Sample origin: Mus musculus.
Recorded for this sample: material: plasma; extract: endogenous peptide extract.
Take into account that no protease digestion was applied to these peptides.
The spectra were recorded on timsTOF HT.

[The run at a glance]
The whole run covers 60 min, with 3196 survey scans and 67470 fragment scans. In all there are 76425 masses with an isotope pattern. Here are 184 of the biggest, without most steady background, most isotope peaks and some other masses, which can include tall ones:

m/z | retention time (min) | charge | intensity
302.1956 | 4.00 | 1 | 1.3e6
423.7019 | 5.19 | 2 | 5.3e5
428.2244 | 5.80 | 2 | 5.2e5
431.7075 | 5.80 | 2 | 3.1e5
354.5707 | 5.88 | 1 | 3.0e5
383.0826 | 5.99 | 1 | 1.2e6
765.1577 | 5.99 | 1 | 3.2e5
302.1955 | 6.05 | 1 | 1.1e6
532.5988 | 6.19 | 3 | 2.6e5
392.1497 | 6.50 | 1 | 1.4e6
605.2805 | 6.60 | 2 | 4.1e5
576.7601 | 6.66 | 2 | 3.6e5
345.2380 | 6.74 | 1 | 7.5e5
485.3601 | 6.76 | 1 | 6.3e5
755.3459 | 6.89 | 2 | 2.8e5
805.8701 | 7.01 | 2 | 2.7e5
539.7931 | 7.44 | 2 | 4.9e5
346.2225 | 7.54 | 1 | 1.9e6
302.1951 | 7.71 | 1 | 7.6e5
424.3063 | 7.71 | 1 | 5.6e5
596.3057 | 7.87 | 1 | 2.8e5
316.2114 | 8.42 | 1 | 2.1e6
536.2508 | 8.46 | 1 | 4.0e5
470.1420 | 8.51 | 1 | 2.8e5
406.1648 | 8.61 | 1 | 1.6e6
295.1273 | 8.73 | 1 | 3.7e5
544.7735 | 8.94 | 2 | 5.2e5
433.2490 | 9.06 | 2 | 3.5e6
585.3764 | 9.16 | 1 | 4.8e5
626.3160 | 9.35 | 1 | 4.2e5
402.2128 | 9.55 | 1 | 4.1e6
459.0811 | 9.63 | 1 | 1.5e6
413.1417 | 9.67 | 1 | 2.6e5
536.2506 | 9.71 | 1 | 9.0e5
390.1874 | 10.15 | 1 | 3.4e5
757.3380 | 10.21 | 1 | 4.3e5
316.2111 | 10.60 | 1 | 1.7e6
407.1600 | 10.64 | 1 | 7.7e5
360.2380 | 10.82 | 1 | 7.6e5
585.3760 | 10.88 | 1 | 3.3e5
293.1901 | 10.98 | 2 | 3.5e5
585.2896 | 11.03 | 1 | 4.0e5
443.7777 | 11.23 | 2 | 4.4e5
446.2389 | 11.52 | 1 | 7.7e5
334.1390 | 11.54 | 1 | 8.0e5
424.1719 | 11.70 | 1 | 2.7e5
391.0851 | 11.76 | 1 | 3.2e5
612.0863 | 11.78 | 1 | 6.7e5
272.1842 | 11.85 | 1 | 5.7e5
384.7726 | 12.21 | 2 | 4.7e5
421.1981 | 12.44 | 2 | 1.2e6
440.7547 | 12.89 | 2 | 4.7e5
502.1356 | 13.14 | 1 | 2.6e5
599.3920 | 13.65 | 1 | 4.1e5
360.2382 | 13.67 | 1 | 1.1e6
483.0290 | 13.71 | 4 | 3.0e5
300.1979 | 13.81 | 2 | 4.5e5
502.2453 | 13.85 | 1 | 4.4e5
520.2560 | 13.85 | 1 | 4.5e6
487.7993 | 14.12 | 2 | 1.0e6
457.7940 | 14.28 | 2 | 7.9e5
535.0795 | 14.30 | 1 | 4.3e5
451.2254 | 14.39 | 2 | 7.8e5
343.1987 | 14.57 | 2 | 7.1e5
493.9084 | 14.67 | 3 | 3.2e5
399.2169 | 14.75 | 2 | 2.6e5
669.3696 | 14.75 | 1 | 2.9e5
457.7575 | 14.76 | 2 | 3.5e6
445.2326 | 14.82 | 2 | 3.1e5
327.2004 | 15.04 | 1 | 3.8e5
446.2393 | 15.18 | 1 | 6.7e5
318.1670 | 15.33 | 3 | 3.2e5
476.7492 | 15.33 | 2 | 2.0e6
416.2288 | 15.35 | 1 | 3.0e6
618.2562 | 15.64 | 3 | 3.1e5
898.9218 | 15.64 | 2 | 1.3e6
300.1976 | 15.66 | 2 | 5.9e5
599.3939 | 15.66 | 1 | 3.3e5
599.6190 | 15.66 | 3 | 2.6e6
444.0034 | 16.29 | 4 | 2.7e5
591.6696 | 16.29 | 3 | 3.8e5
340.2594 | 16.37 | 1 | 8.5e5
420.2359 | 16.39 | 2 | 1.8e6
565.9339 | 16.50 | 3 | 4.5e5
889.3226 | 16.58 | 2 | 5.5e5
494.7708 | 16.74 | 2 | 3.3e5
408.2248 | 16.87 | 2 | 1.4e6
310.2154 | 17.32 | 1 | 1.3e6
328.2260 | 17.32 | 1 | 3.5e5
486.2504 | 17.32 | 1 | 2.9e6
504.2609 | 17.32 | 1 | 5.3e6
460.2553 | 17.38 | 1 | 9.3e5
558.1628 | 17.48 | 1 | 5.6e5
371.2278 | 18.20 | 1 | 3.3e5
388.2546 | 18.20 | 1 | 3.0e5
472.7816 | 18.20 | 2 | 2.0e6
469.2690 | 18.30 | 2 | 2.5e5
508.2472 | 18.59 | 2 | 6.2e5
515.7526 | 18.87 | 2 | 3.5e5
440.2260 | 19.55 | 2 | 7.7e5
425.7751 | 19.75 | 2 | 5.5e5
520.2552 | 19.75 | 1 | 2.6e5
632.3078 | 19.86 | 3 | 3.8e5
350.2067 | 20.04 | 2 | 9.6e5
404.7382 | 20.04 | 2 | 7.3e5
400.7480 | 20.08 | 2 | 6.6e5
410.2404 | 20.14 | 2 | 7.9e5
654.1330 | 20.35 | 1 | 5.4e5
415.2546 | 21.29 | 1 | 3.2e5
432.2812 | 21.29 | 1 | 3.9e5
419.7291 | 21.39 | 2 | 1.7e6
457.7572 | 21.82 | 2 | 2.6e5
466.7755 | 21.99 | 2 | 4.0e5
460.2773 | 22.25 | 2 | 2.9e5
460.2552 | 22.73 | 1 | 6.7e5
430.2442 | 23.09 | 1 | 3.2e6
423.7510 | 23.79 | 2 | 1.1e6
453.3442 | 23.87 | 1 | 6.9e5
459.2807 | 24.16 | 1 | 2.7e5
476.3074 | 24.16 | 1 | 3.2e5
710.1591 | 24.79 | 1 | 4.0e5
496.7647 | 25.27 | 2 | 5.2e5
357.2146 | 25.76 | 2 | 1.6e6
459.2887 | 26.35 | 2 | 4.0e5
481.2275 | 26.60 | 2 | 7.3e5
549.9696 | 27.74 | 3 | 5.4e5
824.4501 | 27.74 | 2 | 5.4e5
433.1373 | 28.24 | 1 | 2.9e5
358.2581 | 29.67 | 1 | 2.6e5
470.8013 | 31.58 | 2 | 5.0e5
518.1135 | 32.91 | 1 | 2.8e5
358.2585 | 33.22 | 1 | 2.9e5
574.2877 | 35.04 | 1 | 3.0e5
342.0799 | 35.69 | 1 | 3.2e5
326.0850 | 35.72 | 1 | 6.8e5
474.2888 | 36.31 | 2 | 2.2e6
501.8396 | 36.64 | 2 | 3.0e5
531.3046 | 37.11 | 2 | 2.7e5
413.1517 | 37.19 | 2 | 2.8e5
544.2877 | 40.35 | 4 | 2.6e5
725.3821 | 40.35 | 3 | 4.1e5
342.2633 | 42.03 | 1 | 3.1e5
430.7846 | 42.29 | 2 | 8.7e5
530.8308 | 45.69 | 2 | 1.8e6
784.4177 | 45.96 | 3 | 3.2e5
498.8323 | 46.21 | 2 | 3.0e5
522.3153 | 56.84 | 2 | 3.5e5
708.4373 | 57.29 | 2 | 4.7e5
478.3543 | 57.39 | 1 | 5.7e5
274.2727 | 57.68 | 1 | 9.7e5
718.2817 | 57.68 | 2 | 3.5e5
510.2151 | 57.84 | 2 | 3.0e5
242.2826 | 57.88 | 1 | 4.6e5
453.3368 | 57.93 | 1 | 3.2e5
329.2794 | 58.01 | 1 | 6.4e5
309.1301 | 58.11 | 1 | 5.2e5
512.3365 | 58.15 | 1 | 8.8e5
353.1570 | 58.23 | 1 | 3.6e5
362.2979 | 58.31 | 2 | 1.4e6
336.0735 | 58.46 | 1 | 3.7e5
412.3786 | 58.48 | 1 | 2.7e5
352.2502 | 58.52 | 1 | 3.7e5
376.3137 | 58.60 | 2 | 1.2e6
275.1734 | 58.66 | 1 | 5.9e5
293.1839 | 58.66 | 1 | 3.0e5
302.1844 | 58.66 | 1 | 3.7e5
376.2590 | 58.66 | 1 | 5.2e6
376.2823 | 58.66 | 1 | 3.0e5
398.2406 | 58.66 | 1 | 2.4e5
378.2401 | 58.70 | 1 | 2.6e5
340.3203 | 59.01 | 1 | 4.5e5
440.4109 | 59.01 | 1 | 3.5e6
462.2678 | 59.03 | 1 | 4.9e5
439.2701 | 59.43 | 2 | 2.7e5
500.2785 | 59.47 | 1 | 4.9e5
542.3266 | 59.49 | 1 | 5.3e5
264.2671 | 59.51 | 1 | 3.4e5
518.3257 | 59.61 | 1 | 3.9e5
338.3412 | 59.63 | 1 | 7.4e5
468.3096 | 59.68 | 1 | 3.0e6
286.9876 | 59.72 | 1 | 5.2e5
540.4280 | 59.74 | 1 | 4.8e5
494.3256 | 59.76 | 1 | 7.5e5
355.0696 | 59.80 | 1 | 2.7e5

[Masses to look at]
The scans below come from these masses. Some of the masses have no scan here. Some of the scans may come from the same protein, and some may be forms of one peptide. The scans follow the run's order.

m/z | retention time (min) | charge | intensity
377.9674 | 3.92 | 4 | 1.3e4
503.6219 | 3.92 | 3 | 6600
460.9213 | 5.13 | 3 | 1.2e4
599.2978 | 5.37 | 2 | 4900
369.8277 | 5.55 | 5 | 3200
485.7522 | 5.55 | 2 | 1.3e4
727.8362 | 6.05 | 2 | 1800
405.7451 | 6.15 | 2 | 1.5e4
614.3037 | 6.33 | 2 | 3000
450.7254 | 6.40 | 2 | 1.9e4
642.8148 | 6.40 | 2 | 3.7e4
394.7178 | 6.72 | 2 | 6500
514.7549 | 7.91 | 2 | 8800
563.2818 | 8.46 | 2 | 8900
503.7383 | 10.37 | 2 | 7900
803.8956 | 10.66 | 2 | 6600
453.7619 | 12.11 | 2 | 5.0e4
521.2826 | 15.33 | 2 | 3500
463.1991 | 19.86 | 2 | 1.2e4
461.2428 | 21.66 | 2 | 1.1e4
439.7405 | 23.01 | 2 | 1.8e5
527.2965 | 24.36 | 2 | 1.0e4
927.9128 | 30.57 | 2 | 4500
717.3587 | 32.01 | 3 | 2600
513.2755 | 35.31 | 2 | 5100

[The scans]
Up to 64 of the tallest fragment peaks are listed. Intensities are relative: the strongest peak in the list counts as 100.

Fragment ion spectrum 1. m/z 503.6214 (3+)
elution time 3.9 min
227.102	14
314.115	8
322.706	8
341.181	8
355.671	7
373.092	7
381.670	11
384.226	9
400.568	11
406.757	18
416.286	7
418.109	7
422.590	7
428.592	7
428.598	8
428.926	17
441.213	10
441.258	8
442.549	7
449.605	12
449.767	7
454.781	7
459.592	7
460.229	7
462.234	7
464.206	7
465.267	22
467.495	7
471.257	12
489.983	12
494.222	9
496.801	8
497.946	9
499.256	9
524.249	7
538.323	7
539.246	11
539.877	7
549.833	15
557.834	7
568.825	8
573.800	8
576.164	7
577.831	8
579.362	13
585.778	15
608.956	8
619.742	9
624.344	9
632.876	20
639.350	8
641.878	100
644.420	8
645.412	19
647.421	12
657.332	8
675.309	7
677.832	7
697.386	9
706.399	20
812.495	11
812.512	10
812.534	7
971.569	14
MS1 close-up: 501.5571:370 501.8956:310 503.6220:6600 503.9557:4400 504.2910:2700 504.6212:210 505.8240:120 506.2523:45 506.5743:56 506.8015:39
Peak identities:
b2	227.102
y6(2+)	322.706
int. KSAP	384.226
y8(2+)	406.757
int. PSKSA	471.257
prec-NH3(3+)	497.946
y11(2+)	549.833
int. PAPKKG	579.362
y13-H2O(2+)	632.876
y13(2+)	641.878
y6	644.420
y14-H2O(2+)	697.386
y14(2+)	706.399
y8	812.495
Proposed peptide: PEPSKSAPAPKKGSK
Probability: 0.90
Could also be: nothing close
Protein: Histone H2B type 1-B (H2bc3, Q64475)

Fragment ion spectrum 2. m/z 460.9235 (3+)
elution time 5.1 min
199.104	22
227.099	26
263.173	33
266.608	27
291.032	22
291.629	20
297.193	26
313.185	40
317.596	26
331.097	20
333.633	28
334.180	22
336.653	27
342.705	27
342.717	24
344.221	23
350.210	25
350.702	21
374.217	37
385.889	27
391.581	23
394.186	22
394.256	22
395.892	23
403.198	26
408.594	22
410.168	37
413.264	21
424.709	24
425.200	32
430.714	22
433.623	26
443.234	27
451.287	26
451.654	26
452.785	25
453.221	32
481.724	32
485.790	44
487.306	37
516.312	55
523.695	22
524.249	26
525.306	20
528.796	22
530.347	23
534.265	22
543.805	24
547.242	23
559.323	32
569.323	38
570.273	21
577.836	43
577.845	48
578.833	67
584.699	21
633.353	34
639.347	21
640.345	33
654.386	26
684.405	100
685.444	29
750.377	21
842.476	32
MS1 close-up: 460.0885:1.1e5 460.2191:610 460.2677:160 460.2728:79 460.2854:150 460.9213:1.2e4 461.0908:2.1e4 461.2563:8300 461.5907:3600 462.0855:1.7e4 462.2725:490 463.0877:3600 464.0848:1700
Relative to scan 1, this peptide measures about 128.09 Da lighter. Shared peaks include scan 1's b2. Shifted by that mass, divided by the ion's charge: that scan's y8 to 684.405 (y7 here), y8(2+) to 342.705 (y7(2+) here), y11(2+) to 485.790 (y10(2+) here), y13(2+) to 577.836 (y12(2+) here).
Peak identities:
a2	199.104
b2	227.099
int. APK	297.193
int. PSK	313.185
y7(2+)	342.705
b9-NH3(2+)	424.709
y10(2+)	485.790
y5	516.312
y12-NH3(2+)	569.323
y12(2+)	577.836
y13-H2O(2+)	633.353
y7	684.405
y9	842.476
Proposed peptide: PEPSKSAPAPKKGS
Probability: 0.90
Could also be: nothing close
Protein: Histone H2B type 1-B (H2bc3, Q64475)

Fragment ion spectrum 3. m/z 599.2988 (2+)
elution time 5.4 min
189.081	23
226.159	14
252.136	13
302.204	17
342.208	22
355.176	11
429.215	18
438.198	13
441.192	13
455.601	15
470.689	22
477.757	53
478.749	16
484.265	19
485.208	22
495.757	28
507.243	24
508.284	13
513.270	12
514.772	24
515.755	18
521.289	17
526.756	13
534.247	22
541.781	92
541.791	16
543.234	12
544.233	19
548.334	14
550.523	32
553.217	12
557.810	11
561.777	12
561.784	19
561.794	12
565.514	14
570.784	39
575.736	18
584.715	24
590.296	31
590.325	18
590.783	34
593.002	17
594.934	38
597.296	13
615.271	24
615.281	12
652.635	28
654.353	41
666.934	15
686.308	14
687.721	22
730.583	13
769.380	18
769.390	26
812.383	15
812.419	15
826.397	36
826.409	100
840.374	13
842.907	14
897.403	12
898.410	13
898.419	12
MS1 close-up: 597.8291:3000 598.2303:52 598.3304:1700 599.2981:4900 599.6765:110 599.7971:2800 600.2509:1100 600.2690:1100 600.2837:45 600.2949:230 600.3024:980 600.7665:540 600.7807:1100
Peak identities:
y11(2+)	477.757
y12(2+)	513.270
y13(2+)	541.781
b6	544.233
b13(2+)	561.777
prec-NH3(2+)	590.783
b7	615.271
y8	654.353
y9	769.380
a10	812.383
y10	826.409
b10	840.374
b11	897.403
b11 M+1	898.410
Proposed peptide: DGAKGDAGPAGPKG
Probability: 0.99
Could also be: nothing close
Protein: Collagen alpha-1(I) chain (Col1a1, P11087)

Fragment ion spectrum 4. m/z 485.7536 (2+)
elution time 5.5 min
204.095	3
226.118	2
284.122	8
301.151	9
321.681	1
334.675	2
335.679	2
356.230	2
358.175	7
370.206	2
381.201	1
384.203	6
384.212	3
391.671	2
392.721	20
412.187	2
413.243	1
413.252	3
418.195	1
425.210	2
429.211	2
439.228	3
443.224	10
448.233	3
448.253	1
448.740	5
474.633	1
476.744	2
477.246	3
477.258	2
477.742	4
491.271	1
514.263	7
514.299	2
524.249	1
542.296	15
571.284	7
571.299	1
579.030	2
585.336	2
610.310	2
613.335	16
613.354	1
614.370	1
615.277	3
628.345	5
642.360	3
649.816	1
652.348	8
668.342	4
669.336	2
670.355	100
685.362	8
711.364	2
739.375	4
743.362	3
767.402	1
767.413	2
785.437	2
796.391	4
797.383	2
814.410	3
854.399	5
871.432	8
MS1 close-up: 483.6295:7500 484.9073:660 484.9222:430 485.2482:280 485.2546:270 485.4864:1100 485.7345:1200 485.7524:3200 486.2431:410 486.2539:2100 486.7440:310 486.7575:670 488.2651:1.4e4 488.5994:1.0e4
Peak identities:
y2	204.095
int. PQ	226.118
y3-NH3	284.122
y3	301.151
b8(2+)	335.679
b4	356.230
y4	358.175
b9(2+)	384.203
y5-NH3	412.187
b5	413.252
y5	429.211
b10-H2O(2+)	439.228
b10(2+)	448.233
prec-H2O(2+)	476.744
prec-NH3(2+)	477.246
a6	514.299
b6	542.296
a7	585.336
b7	613.335
y7	615.277
a8	642.360
b8-H2O	652.348
b8	670.355
y8	743.362
b9	767.402
y9-H2O	796.391
y9-NH3	797.383
y9	814.410
y10-NH3	854.399
y10	871.432
Proposed peptide: VGAKGEAGPQG
Probability: 0.99
Could also be: nothing close
Protein: Collagen alpha-1(I) chain (Col1a1, P11087)

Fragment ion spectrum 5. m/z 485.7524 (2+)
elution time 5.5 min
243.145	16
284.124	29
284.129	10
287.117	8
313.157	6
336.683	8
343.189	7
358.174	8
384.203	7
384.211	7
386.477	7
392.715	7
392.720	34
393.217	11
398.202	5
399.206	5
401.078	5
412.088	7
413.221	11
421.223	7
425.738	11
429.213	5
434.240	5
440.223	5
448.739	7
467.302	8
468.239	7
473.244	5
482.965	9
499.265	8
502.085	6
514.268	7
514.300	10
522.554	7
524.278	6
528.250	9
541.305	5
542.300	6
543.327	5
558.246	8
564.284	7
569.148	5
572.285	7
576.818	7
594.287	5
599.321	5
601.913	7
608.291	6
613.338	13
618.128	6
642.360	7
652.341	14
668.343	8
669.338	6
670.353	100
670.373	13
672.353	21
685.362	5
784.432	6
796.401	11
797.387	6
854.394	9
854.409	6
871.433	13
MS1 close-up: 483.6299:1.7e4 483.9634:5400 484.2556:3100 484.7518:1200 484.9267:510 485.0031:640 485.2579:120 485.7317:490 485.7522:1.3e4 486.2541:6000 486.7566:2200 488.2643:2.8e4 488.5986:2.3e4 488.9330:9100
The same precursor as scan 4 and at about the same time. Recurring here: scan 4's b6, b7, b8, b9(2+), y4, y5 and y10.
Peak identities:
y3-NH3	284.124
y4	358.174
b9(2+)	384.203
y5	429.213
a6	514.300
b6-H2O	524.278
b6	542.300
y6	558.246
b7	613.338
a8	642.360
b8-H2O	652.341
b8	670.353
y9-H2O	796.401
y9-NH3	797.387
y10-NH3	854.394
y10	871.433
Proposed peptide: VGAKGEAGPQG
Probability: 0.99
Could also be: nothing close
Protein: Collagen alpha-1(I) chain (Col1a1, P11087)

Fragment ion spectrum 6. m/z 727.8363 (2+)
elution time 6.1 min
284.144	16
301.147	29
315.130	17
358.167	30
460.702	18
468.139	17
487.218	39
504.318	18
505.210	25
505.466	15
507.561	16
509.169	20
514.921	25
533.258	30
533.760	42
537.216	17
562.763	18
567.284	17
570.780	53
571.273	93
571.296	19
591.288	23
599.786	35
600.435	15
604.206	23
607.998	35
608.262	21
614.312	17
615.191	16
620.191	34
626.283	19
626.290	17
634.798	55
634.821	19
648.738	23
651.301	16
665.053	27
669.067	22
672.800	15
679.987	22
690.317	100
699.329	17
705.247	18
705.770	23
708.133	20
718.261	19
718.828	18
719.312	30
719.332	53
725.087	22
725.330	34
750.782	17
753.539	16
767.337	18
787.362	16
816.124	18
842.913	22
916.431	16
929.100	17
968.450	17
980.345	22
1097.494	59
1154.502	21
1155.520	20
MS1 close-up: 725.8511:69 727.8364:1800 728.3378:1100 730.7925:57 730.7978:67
Peak identities:
y3	301.147
b4	315.130
y4	358.167
y5	487.218
y12(2+)	570.780
b14(2+)	626.290
y14(2+)	634.798
b15(2+)	690.317
y15(2+)	699.329
prec-H2O(2+)	718.828
prec-NH3(2+)	719.312
y8	787.362
b11	968.450
b12	1097.494
b13	1154.502
Proposed peptide: GEAGPQGARGSEGPQG
Probability: 0.99
Could also be: nothing close
Protein: Collagen alpha-1(I) chain (Col1a1, P11087)

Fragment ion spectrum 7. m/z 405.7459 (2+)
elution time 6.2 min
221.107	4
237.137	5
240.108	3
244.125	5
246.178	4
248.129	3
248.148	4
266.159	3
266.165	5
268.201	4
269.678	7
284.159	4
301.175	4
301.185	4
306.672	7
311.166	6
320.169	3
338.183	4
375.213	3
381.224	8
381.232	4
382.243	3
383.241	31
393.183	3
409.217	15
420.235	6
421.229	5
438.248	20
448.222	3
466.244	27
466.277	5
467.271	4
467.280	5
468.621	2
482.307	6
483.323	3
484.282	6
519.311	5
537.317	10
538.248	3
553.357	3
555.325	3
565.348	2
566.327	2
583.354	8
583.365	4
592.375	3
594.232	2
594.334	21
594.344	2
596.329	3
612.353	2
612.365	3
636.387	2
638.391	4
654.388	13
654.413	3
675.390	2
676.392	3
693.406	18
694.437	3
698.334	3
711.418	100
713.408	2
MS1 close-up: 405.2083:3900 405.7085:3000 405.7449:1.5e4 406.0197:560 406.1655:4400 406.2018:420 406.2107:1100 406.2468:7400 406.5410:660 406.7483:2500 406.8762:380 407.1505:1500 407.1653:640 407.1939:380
Peak identities:
y2	246.178
int. HK	266.159
b4-H2O	311.166
int. TVH-H2O	320.169
int. TVH	338.183
y3	383.241
int. ATVH	409.217
int. TVHK	466.277
y4	482.307
y5-H2O	565.348
y5-NH3	566.327
y5	583.354
y6-H2O	636.387
y6	654.388
b7-H2O	675.390
b7	693.406
y7	711.418
Proposed peptide: VGATVHKV
Probability: 0.99
Could also be: nothing close
Protein: Ferrochelatase, mitochondrial (Fech, P22315)

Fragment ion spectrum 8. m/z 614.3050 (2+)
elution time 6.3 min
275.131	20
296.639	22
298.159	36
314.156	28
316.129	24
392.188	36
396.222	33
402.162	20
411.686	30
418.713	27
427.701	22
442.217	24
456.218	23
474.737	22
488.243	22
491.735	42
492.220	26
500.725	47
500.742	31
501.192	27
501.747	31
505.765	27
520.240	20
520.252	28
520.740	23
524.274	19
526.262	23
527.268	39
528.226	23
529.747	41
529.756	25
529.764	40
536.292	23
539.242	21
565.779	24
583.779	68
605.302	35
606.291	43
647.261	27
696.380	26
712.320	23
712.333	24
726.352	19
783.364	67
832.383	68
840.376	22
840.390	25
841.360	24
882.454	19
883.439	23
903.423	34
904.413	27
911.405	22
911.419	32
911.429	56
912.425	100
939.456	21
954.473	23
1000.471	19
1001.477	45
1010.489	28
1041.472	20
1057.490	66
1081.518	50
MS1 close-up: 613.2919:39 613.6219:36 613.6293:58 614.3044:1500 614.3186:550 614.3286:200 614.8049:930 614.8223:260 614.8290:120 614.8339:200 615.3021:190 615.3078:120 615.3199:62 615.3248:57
Peak identities:
y3	275.131
b5	396.222
y11-H2O(2+)	491.735
y11-NH3(2+)	492.220
y11(2+)	500.742
y12-H2O(2+)	520.240
y12-NH3(2+)	520.740
int. PAGKDG	526.262
prec-H2O(2+)	605.302
y7	647.261
b8	696.380
y9	832.383
y10	903.423
y11	1000.471
b12	1010.489
y12	1057.490
b13	1081.518
Proposed peptide: AVGPAGKDGEAGAQ
Probability: 0.99
Could also be: nothing close
Protein: Collagen alpha-1(I) chain (Col1a1, P11087)

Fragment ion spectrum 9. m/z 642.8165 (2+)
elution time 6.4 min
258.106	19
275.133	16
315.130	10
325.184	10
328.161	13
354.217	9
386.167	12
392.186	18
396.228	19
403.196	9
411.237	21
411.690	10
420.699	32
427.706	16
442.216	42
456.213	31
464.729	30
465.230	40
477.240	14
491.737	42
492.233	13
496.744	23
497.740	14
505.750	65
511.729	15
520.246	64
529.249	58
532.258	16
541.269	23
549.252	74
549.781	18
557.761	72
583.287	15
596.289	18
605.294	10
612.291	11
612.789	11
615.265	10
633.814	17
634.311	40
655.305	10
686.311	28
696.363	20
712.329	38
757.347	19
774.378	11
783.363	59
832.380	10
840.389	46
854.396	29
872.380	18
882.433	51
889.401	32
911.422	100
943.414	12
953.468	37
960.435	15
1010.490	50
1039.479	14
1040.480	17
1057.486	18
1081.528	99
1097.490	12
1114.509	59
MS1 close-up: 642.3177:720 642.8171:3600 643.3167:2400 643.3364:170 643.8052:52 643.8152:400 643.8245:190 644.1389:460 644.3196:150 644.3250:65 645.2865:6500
Relative to scan 8, the neutral mass is about 57.02 Da heavier. Recurring here: that scan's b5, b8, b12 and b13. Shifted by that mass, divided by the ion's charge: that scan's y9 to 889.401 (y10 here), y10 to 960.435 (y11 here), y11 to 1057.486 (y12 here), y11(2+) to 529.249 (y12(2+) here), y12 to 1114.509 (y13 here).
Peak identities:
y3-NH3	258.106
y3	275.133
y4-NH3	315.130
b4	325.184
int. AGAQ	328.161
y5-NH3	386.167
b5	396.228
y5	403.196
b11(2+)	477.240
b12-H2O(2+)	496.744
b12(2+)	505.750
y12-H2O(2+)	520.246
y12(2+)	529.249
b13-H2O(2+)	532.258
b13(2+)	541.269
y13-NH3(2+)	549.252
y13(2+)	557.761
b14-H2O(2+)	596.289
b14(2+)	605.294
prec-H2O(2+)	633.814
prec-NH3(2+)	634.311
b8	696.363
y9	832.380
y10-NH3	872.380
b10	882.433
y10	889.401
y11-NH3	943.414
b11	953.468
y11	960.435
b12	1010.490
y12-H2O	1039.479
y12-NH3	1040.480
y12	1057.486
b13	1081.528
y13-NH3	1097.490
y13	1114.509
Proposed peptide: AVGPAGKDGEAGAQG
Probability: 0.99
Could also be: nothing close
Protein: Collagen alpha-1(I) chain (Col1a1, P11087)

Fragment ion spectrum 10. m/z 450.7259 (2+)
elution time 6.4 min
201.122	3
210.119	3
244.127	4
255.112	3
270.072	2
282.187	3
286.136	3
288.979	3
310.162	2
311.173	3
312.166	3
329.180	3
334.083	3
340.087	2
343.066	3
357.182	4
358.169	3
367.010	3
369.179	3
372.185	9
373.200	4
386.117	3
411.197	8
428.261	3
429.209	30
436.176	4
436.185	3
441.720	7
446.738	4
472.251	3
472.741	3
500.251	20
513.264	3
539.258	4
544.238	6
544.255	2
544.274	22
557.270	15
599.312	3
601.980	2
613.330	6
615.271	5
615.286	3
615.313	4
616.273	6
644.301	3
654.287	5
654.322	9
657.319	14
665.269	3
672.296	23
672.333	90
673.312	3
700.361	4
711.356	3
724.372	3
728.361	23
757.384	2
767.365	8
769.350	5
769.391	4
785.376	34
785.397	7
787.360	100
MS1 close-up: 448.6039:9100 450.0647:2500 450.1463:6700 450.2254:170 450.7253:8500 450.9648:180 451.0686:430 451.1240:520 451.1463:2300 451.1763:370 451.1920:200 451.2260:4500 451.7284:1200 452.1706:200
Peak identities:
a2	201.122
y3	244.127
b3	286.136
a4	329.180
b4	357.182
prec-H2O(2+)	441.720
y6	544.274
y7	615.313
y8-H2O	654.322
b7	657.319
y8	672.333
a8	700.361
b8	728.361
a9	757.384
b9-H2O	767.365
y9-H2O	769.350
b9	785.376
y9	787.360
Proposed peptide: LDGAKGDAGP
Probability: 0.99
Could also be: nothing close
Protein: Collagen alpha-1(I) chain (Col1a1, P11087)

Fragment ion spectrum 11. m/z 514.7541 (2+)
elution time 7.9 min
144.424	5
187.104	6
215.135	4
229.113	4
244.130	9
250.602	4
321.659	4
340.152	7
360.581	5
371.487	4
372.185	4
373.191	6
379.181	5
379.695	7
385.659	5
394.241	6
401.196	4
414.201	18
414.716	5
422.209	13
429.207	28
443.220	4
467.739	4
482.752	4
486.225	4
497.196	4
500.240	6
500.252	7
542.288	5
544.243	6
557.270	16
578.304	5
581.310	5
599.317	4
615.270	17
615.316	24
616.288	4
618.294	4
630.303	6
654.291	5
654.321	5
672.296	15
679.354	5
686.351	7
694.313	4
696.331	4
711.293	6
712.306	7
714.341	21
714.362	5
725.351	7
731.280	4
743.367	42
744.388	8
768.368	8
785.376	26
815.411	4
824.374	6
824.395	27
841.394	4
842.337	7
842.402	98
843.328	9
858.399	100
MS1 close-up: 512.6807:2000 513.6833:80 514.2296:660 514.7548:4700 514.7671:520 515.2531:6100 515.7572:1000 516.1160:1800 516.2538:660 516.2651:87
Against scan 10, the neutral mass is about 128.06 Da heavier. Moved by the same mass: that scan's b3 to 414.201 (b5 here), b7 to 785.376 (b9 here), y7 to 743.367 (y9 here).
Peak identities:
y2	187.104
y3	244.130
y9(2+)	372.185
b5	414.201
b6	542.288
b7-H2O	581.310
b7	599.317
y7	615.316
y8	686.351
b8-H2O	696.331
b8	714.341
y9-H2O	725.351
y9	743.367
b9	785.376
b10-H2O	824.395
b10	842.402
y10	858.399
Proposed peptide: GLDGAKGDAGPA
Probability: 0.99
Could also be: nothing close
Protein: Collagen alpha-1(I) chain (Col1a1, P11087)

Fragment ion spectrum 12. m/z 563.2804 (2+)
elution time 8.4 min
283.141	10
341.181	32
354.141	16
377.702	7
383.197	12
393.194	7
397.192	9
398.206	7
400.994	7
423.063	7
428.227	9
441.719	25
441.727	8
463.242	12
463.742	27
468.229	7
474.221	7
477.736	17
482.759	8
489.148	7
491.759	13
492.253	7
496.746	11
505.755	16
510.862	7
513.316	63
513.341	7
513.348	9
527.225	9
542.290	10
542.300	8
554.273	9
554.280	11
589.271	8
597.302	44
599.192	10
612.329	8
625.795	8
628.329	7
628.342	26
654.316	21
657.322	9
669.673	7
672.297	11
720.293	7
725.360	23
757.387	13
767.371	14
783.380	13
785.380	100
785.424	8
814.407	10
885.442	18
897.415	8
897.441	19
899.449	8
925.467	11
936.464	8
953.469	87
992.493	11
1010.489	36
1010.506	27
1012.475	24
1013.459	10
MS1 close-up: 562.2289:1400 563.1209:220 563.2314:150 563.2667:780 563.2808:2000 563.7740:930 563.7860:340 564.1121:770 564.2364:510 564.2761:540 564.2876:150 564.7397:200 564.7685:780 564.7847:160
Compared with scan 10, the neutral mass is about 225.11 Da heavier. Recurring here: that scan's b7 and b9. Moved by the same mass: scan 10's b8 to 953.469 (b11 here), y8 to 897.441 (y11 here), y9 to 1012.475 (y12 here).
Peak identities:
int. GPAG	283.141
y4	341.181
b9(2+)	393.194
y5	398.206
b10(2+)	441.719
b11-H2O(2+)	468.229
b12-H2O(2+)	496.746
b12(2+)	505.755
b6	542.290
prec-H2O(2+)	554.273
b7	657.322
a9	757.387
b9-H2O	767.371
b9	785.380
y11	897.441
b11	953.469
b12-H2O	992.493
b12	1010.489
y12	1012.475
Proposed peptide: LDGAKGDAGPAGP
Probability: 0.99
Could also be: nothing close
Protein: Collagen alpha-1(I) chain (Col1a1, P11087)

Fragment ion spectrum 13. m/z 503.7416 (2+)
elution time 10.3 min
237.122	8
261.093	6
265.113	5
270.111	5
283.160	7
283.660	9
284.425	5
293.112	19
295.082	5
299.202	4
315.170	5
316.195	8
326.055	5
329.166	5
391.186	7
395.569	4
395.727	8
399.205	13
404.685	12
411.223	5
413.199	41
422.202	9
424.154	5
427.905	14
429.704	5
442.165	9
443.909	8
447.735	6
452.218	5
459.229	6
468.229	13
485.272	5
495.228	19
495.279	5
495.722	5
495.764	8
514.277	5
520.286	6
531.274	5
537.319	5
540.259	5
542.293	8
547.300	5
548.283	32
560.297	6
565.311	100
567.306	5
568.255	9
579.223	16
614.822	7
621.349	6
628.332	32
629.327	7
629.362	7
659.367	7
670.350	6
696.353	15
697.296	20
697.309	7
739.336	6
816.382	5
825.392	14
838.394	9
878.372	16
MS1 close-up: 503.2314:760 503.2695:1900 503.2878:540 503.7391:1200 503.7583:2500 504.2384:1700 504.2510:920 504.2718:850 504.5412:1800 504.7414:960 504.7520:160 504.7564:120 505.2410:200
Peak identities:
int. ME	261.093
b5(2+)	283.160
y2-H2O	293.112
b7-NH3(2+)	404.685
b4-NH3	411.223
b7(2+)	413.199
y3-H2O	424.154
y3	442.165
prec-NH3(2+)	495.228
b5-H2O	547.300
b5-NH3	548.283
b5	565.311
y4	579.223
b6	696.353
b7	825.392
y7	878.372
Proposed peptide: KGIEHMEY
Probability: 0.90
Could also be: nothing close
Protein: Cytochrome P450, family 2, subfamily c, polypeptide 67 (Cyp2c67, Q569X9)

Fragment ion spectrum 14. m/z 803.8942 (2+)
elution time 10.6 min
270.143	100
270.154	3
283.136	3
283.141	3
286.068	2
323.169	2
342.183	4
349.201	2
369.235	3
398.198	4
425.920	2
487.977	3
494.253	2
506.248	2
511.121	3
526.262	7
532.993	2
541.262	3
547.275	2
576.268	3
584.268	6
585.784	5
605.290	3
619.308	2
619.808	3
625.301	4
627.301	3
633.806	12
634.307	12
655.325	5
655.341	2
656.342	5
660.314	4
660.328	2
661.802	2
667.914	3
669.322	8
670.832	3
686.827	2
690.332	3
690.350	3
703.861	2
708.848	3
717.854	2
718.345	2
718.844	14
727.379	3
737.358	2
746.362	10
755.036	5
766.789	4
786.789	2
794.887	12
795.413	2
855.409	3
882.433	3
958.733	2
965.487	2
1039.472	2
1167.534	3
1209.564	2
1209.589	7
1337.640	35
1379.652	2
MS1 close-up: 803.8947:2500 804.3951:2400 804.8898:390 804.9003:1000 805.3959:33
Against scan 9, the neutral mass is about 322.16 Da heavier. Recurring here: that scan's b10, b13(2+) and b14(2+). Shifted by that mass, divided by the ion's charge: that scan's y12 to 1379.652 (y16 here), y12(2+) to 690.332 (y16(2+) here), y13(2+) to 718.844 (y17(2+) here).
Peak identities:
y3	270.143
int. GPAG	283.141
y4-H2O	323.169
y5	398.198
y6	526.262
b13(2+)	541.262
b14(2+)	605.290
b15-NH3(2+)	625.301
b15(2+)	633.806
b15(2+) M+1	634.307
b16-H2O(2+)	660.314
b16(2+)	669.322
y16(2+)	690.332
b17-H2O(2+)	708.848
b17(2+)	717.854
y17(2+)	718.844
b18-H2O(2+)	737.358
b18(2+)	746.362
prec-H2O(2+)	794.887
b10	882.433
b14	1209.589
b16	1337.640
y16	1379.652
Proposed peptide: AVGPAGKDGEAGAQGAPGP
Probability: 0.99
Could also be: nothing close
Protein: Collagen alpha-1(I) chain (Col1a1, P11087)

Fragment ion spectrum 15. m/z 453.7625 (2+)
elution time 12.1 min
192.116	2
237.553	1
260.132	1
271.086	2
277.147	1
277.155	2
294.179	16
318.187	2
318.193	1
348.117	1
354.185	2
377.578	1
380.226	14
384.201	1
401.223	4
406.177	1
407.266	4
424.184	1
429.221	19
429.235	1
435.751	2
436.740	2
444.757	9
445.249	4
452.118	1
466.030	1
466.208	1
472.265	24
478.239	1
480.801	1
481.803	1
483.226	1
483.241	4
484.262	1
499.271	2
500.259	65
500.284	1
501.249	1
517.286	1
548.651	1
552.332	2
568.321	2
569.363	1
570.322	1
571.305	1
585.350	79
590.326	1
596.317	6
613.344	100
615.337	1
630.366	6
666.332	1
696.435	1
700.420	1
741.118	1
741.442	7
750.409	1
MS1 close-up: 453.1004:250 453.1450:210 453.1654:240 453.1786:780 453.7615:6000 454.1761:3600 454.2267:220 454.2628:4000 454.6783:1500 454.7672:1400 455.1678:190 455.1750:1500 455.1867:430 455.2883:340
Peak identities:
y2-NH3	277.155
y2	294.179
y3	407.266
b4	429.221
prec-H2O(2+)	444.757
prec-NH3(2+)	445.249
a5	472.265
b5	500.259
a6	585.350
b6-NH3	596.317
b6	613.344
b7	741.442
y7	750.409
Proposed peptide: RGSQALKF
Probability: 0.99
Could also be: nothing close
Protein: E3 ubiquitin-protein ligase TRIP12 (Trip12, G5E870)

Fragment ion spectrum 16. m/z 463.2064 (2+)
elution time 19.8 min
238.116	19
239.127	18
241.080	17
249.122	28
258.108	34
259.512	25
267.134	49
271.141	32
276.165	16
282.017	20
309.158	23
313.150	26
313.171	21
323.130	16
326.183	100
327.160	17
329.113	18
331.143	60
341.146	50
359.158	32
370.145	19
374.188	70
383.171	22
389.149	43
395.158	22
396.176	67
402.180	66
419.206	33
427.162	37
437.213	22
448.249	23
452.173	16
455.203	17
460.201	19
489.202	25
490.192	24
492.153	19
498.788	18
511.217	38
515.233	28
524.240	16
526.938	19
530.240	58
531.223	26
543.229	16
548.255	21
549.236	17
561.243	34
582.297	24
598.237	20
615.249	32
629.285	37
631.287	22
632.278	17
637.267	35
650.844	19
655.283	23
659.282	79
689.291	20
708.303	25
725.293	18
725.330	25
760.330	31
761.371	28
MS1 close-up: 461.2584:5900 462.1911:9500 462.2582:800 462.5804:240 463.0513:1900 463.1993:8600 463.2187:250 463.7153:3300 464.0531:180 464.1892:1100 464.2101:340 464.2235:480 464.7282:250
Peak identities:
y2-H2O	249.122
y2	267.134
b4	271.141
int. AMQ	331.143
int. QET-H2O	341.146
int. QET	359.158
a5	374.188
int. MQE	389.149
y3	396.176
b5	402.180
y4	524.240
b6	530.240
a7	631.287
y5-H2O	637.267
y5	655.283
b7	659.282
y6-H2O	708.303
b8	760.330
Proposed peptide: AGAAMQETF
Probability: 0.99
Could also be: nothing close
Protein: Intracellular hyaluronan-binding protein 4 (Habp4, Q9JKS5)

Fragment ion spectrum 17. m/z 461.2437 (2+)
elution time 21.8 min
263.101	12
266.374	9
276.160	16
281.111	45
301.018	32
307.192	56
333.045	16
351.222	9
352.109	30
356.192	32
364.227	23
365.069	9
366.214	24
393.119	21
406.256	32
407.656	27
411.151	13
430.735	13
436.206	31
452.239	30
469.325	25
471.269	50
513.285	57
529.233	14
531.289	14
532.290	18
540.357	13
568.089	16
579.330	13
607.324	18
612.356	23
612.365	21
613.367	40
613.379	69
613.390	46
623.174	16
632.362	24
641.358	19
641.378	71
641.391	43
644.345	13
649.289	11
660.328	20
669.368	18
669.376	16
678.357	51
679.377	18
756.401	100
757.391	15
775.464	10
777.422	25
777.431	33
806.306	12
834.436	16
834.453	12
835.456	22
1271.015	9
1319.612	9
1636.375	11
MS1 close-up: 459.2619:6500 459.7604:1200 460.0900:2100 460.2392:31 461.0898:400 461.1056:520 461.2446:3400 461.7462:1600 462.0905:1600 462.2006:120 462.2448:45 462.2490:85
Peak identities:
y2-H2O	263.101
y2	281.111
prec-H2O(2+)	452.239
b5	471.269
y5	607.324
a7	613.379
b7	641.378
y6	678.357
b8	756.401
y7	777.422
y8	834.453
Proposed peptide: SGVARGIDF
Probability: 0.99
Could also be: nothing close
Protein: Probable ATP-dependent RNA helicase DDX56 (Ddx56, Q9D0R4)

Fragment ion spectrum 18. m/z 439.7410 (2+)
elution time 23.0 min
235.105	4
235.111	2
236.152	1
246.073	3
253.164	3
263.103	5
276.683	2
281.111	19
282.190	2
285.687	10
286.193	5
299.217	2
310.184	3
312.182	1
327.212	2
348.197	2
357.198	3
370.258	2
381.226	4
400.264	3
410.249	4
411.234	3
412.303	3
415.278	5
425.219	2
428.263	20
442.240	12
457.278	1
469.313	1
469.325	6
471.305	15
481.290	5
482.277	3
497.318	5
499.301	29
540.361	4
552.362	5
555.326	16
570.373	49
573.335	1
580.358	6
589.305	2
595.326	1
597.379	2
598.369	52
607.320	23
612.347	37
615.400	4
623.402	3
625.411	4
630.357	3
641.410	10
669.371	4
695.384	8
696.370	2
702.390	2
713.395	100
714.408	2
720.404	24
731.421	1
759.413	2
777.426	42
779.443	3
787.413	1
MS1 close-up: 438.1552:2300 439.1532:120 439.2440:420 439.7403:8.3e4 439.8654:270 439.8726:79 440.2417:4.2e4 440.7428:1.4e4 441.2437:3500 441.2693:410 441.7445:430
Peak identities:
y2-H2O	263.103
y2	281.111
int. GIR	327.212
b7-H2O(2+)	348.197
b7(2+)	357.198
a4	400.264
b4-H2O	410.249
b4-NH3	411.234
b4	428.263
int. RAVD	442.240
a5	471.305
b5-H2O	481.290
b5-NH3	482.277
b5	499.301
a6	570.373
b6-H2O	580.358
y5-H2O	589.305
b6	598.369
y5	607.320
b7-H2O	695.384
b7-NH3	696.370
y6-H2O	702.390
b7	713.395
y6	720.404
y7-H2O	759.413
y7	777.426
Proposed peptide: TGIRAVDF
Probability: 0.99
Could also be: nothing close
Protein: SEC24 homolog C, COPII coat complex component (Sec24c, G3X972)

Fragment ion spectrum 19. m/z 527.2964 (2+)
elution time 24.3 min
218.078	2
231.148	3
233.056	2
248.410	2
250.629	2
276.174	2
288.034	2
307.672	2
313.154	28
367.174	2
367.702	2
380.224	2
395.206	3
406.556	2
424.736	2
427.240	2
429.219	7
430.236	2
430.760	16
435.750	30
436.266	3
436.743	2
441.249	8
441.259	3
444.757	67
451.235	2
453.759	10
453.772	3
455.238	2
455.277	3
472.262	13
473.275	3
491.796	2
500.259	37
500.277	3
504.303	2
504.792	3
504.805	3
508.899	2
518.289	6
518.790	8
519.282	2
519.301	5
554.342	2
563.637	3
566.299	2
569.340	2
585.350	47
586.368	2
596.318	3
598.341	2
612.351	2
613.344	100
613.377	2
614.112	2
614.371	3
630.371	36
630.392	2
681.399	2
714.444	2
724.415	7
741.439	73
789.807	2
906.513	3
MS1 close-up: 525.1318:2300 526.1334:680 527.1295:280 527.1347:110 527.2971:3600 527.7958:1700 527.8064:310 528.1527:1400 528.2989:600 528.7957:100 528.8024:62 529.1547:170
Compared with scan 15, this peptide measures about 147.07 Da heavier. Recurring here: that scan's b4, b5, b6 and b7. Moved by the same mass: scan 15's y2 to 441.249 (y3 here), y3 to 554.342 (y4 here).
Peak identities:
b5(2+)	250.629
y2	313.154
b4	429.219
b8-H2O(2+)	435.750
y3	441.249
b8(2+)	444.757
a5	472.262
b5	500.259
prec-H2O(2+)	518.289
prec-NH3(2+)	518.790
y4	554.342
a6	585.350
b6-NH3	596.318
b6	613.344
b7-NH3	724.415
b7	741.439
Proposed peptide: RGSQALKFF
Probability: 0.98
Could also be: nothing close
Protein: E3 ubiquitin-protein ligase TRIP12 (Trip12, G5E870)

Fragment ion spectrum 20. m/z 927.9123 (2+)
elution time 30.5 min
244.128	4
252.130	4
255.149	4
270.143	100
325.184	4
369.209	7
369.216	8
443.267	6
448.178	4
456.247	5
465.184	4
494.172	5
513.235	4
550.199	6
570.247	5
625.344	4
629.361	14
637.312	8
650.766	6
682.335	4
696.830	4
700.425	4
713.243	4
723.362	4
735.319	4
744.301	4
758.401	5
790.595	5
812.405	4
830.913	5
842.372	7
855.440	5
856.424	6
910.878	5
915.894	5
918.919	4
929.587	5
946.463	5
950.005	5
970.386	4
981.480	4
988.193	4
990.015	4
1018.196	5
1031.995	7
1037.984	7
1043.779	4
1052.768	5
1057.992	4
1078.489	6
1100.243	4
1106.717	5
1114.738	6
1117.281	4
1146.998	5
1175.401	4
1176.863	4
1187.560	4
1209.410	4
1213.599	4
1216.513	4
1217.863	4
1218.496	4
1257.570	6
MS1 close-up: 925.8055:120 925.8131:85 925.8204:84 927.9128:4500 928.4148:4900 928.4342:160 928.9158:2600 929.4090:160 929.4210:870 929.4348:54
Peak identities:
y3	270.143
y4	369.216
y5	456.247
b5	550.199
b12(2+)	650.766
prec-H2O(2+)	918.919
Proposed peptide: [-17.0265]-QMSYGYDEKSAGVSVPGP
Probability: 0.90
Could also be: nothing close
Protein: Collagen alpha-1(I) chain (Col1a1, P11087)

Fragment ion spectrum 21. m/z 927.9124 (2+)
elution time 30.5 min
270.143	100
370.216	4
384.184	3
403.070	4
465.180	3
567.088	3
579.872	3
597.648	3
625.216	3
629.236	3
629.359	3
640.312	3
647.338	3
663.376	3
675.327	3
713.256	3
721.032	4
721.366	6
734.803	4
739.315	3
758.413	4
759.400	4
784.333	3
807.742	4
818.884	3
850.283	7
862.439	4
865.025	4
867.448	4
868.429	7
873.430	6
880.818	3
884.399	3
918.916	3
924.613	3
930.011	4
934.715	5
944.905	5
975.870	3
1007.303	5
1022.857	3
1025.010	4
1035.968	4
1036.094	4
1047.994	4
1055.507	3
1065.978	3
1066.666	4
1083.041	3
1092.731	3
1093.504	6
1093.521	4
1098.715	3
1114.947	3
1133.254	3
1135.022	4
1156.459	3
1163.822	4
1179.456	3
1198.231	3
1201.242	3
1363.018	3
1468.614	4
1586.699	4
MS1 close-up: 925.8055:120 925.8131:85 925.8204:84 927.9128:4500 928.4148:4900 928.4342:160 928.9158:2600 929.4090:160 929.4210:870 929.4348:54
Peak identities:
y3	270.143
b6	713.256
b14-H2O(2+)	734.803
b15-H2O(2+)	784.333
prec-H2O(2+)	918.916
b14-H2O	1468.614
Proposed peptide: [-17.0265]-QMSYGYDEKSAGVSVPGP
Probability: 0.60
Could also be: none of these, probability 0.40
Protein: Collagen alpha-1(I) chain (Col1a1, P11087), if the peptide is right

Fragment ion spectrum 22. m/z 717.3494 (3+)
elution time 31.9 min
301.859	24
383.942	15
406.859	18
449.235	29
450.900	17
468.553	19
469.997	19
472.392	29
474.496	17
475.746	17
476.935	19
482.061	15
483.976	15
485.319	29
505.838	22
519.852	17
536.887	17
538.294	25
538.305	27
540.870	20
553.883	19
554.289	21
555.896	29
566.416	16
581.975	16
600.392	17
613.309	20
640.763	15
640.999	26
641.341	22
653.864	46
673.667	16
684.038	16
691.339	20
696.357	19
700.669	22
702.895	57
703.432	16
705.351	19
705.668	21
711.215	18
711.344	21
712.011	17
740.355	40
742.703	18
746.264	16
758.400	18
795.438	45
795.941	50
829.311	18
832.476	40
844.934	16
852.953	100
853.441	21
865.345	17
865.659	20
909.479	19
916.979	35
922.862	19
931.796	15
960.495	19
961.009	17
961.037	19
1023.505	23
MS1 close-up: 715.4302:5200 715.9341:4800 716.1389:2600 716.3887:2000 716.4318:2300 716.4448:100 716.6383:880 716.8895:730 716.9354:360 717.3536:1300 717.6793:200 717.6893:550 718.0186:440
Peak identities:
y8(2+)	475.746
y4	538.294
y13(2+)	702.895
prec-H2O(3+)	711.344
y6	740.355
b7	746.264
y15(2+)	795.438
y15(2+) M+1	795.941
y16(2+)	852.953
y7	853.441
y17(2+)	916.979
y18(2+)	960.495
Proposed peptide: DDSQDNAVLKGGPLSDSYRL
Probability: 0.90
Could also be: nothing close
Protein: Carbonic anhydrase 2 (Ca2, P00920)

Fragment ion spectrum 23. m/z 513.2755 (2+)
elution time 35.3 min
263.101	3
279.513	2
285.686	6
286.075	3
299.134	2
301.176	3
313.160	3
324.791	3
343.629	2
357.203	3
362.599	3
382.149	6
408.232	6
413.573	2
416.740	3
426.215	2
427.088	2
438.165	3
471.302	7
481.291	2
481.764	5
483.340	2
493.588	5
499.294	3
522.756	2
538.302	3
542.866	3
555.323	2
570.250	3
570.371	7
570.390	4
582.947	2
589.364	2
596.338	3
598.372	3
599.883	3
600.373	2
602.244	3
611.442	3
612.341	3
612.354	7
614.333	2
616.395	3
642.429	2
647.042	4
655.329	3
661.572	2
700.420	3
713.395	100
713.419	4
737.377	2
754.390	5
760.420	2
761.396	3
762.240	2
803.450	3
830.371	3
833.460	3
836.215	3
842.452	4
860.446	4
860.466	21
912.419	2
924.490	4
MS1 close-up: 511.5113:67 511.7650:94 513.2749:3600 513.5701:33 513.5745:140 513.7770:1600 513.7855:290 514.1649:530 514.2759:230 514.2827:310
Relative to scan 18, the neutral mass is about 147.07 Da heavier. Recurring here: that scan's b5, b6, b7 and b7(2+). Moved by the same mass: that scan's y5 to 754.390 (y6 here), y7 to 924.490 (y8 here).
Peak identities:
int. DF	263.101
y2	313.160
b7(2+)	357.203
a5	471.302
b5-H2O	481.291
b5	499.294
a6	570.371
b6	598.372
b7	713.395
y6	754.390
b8-H2O	842.452
b8	860.466
y8	924.490
Proposed peptide: TGIRAVDFF
Probability: 0.99
Could also be: nothing close
Protein: SEC24 homolog C, COPII coat complex component (Sec24c, G3X972)

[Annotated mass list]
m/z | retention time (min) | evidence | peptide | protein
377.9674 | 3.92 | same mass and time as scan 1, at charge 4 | PEPSKSAPAPKKGSK | H2bc3
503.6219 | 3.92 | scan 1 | PEPSKSAPAPKKGSK | H2bc3
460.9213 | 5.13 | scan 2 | PEPSKSAPAPKKGS | H2bc3
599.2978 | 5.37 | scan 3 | DGAKGDAGPAGPKG | Col1a1
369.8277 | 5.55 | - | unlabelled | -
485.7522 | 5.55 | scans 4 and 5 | VGAKGEAGPQG | Col1a1
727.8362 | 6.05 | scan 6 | GEAGPQGARGSEGPQG | Col1a1
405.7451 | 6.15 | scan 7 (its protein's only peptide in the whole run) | VGATVHKV | Fech (rests on one peptide)
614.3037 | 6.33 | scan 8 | AVGPAGKDGEAGAQ | Col1a1
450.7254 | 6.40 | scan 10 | LDGAKGDAGP | Col1a1
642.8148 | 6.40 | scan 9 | AVGPAGKDGEAGAQG | Col1a1
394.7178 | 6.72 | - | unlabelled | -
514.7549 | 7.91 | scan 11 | GLDGAKGDAGPA | Col1a1
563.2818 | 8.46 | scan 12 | LDGAKGDAGPAGP | Col1a1
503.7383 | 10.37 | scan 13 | KGIEHMEY | Cyp2c67
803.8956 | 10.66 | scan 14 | AVGPAGKDGEAGAQGAPGP | Col1a1
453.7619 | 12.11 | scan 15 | RGSQALKF | Trip12
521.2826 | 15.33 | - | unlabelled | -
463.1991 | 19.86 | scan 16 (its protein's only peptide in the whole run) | AGAAMQETF | Habp4 (rests on one peptide)
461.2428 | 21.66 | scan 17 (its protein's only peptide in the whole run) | SGVARGIDF | Ddx56 (rests on one peptide)
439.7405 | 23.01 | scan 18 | TGIRAVDF | Sec24c
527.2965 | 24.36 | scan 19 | RGSQALKFF | Trip12
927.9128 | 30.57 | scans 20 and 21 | [-17.0265]-QMSYGYDEKSAGVSVPGP | Col1a1
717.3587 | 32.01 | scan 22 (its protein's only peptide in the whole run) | DDSQDNAVLKGGPLSDSYRL | Ca2 (rests on one peptide)
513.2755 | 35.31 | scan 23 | TGIRAVDFF | Sec24c

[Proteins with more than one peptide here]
- Scans 1 and 2: 2 peptides of Histone H2B type 1-B (H2bc3, Q64475). These scans cover residues 2-16 of its 126 residues.
- Scans 3, 4, 5, 6, 8, 9, 10, 11, 12, 14 and 20: 10 peptides of Collagen alpha-1(I) chain (Col1a1, P11087). These scans cover residues 152-169, 261-276, 338-357 and 595-613 of its 1453 residues. Scan 21 may belong here too.
- Scans 15 and 19: 2 peptides of E3 ubiquitin-protein ligase TRIP12 (Trip12, G5E870). These scans cover residues 1286-1294 of its 2025 residues.
- Scans 18 and 23: 2 peptides of SEC24 homolog C, COPII coat complex component (Sec24c, G3X972). These scans cover residues 761-769 of its 1096 residues.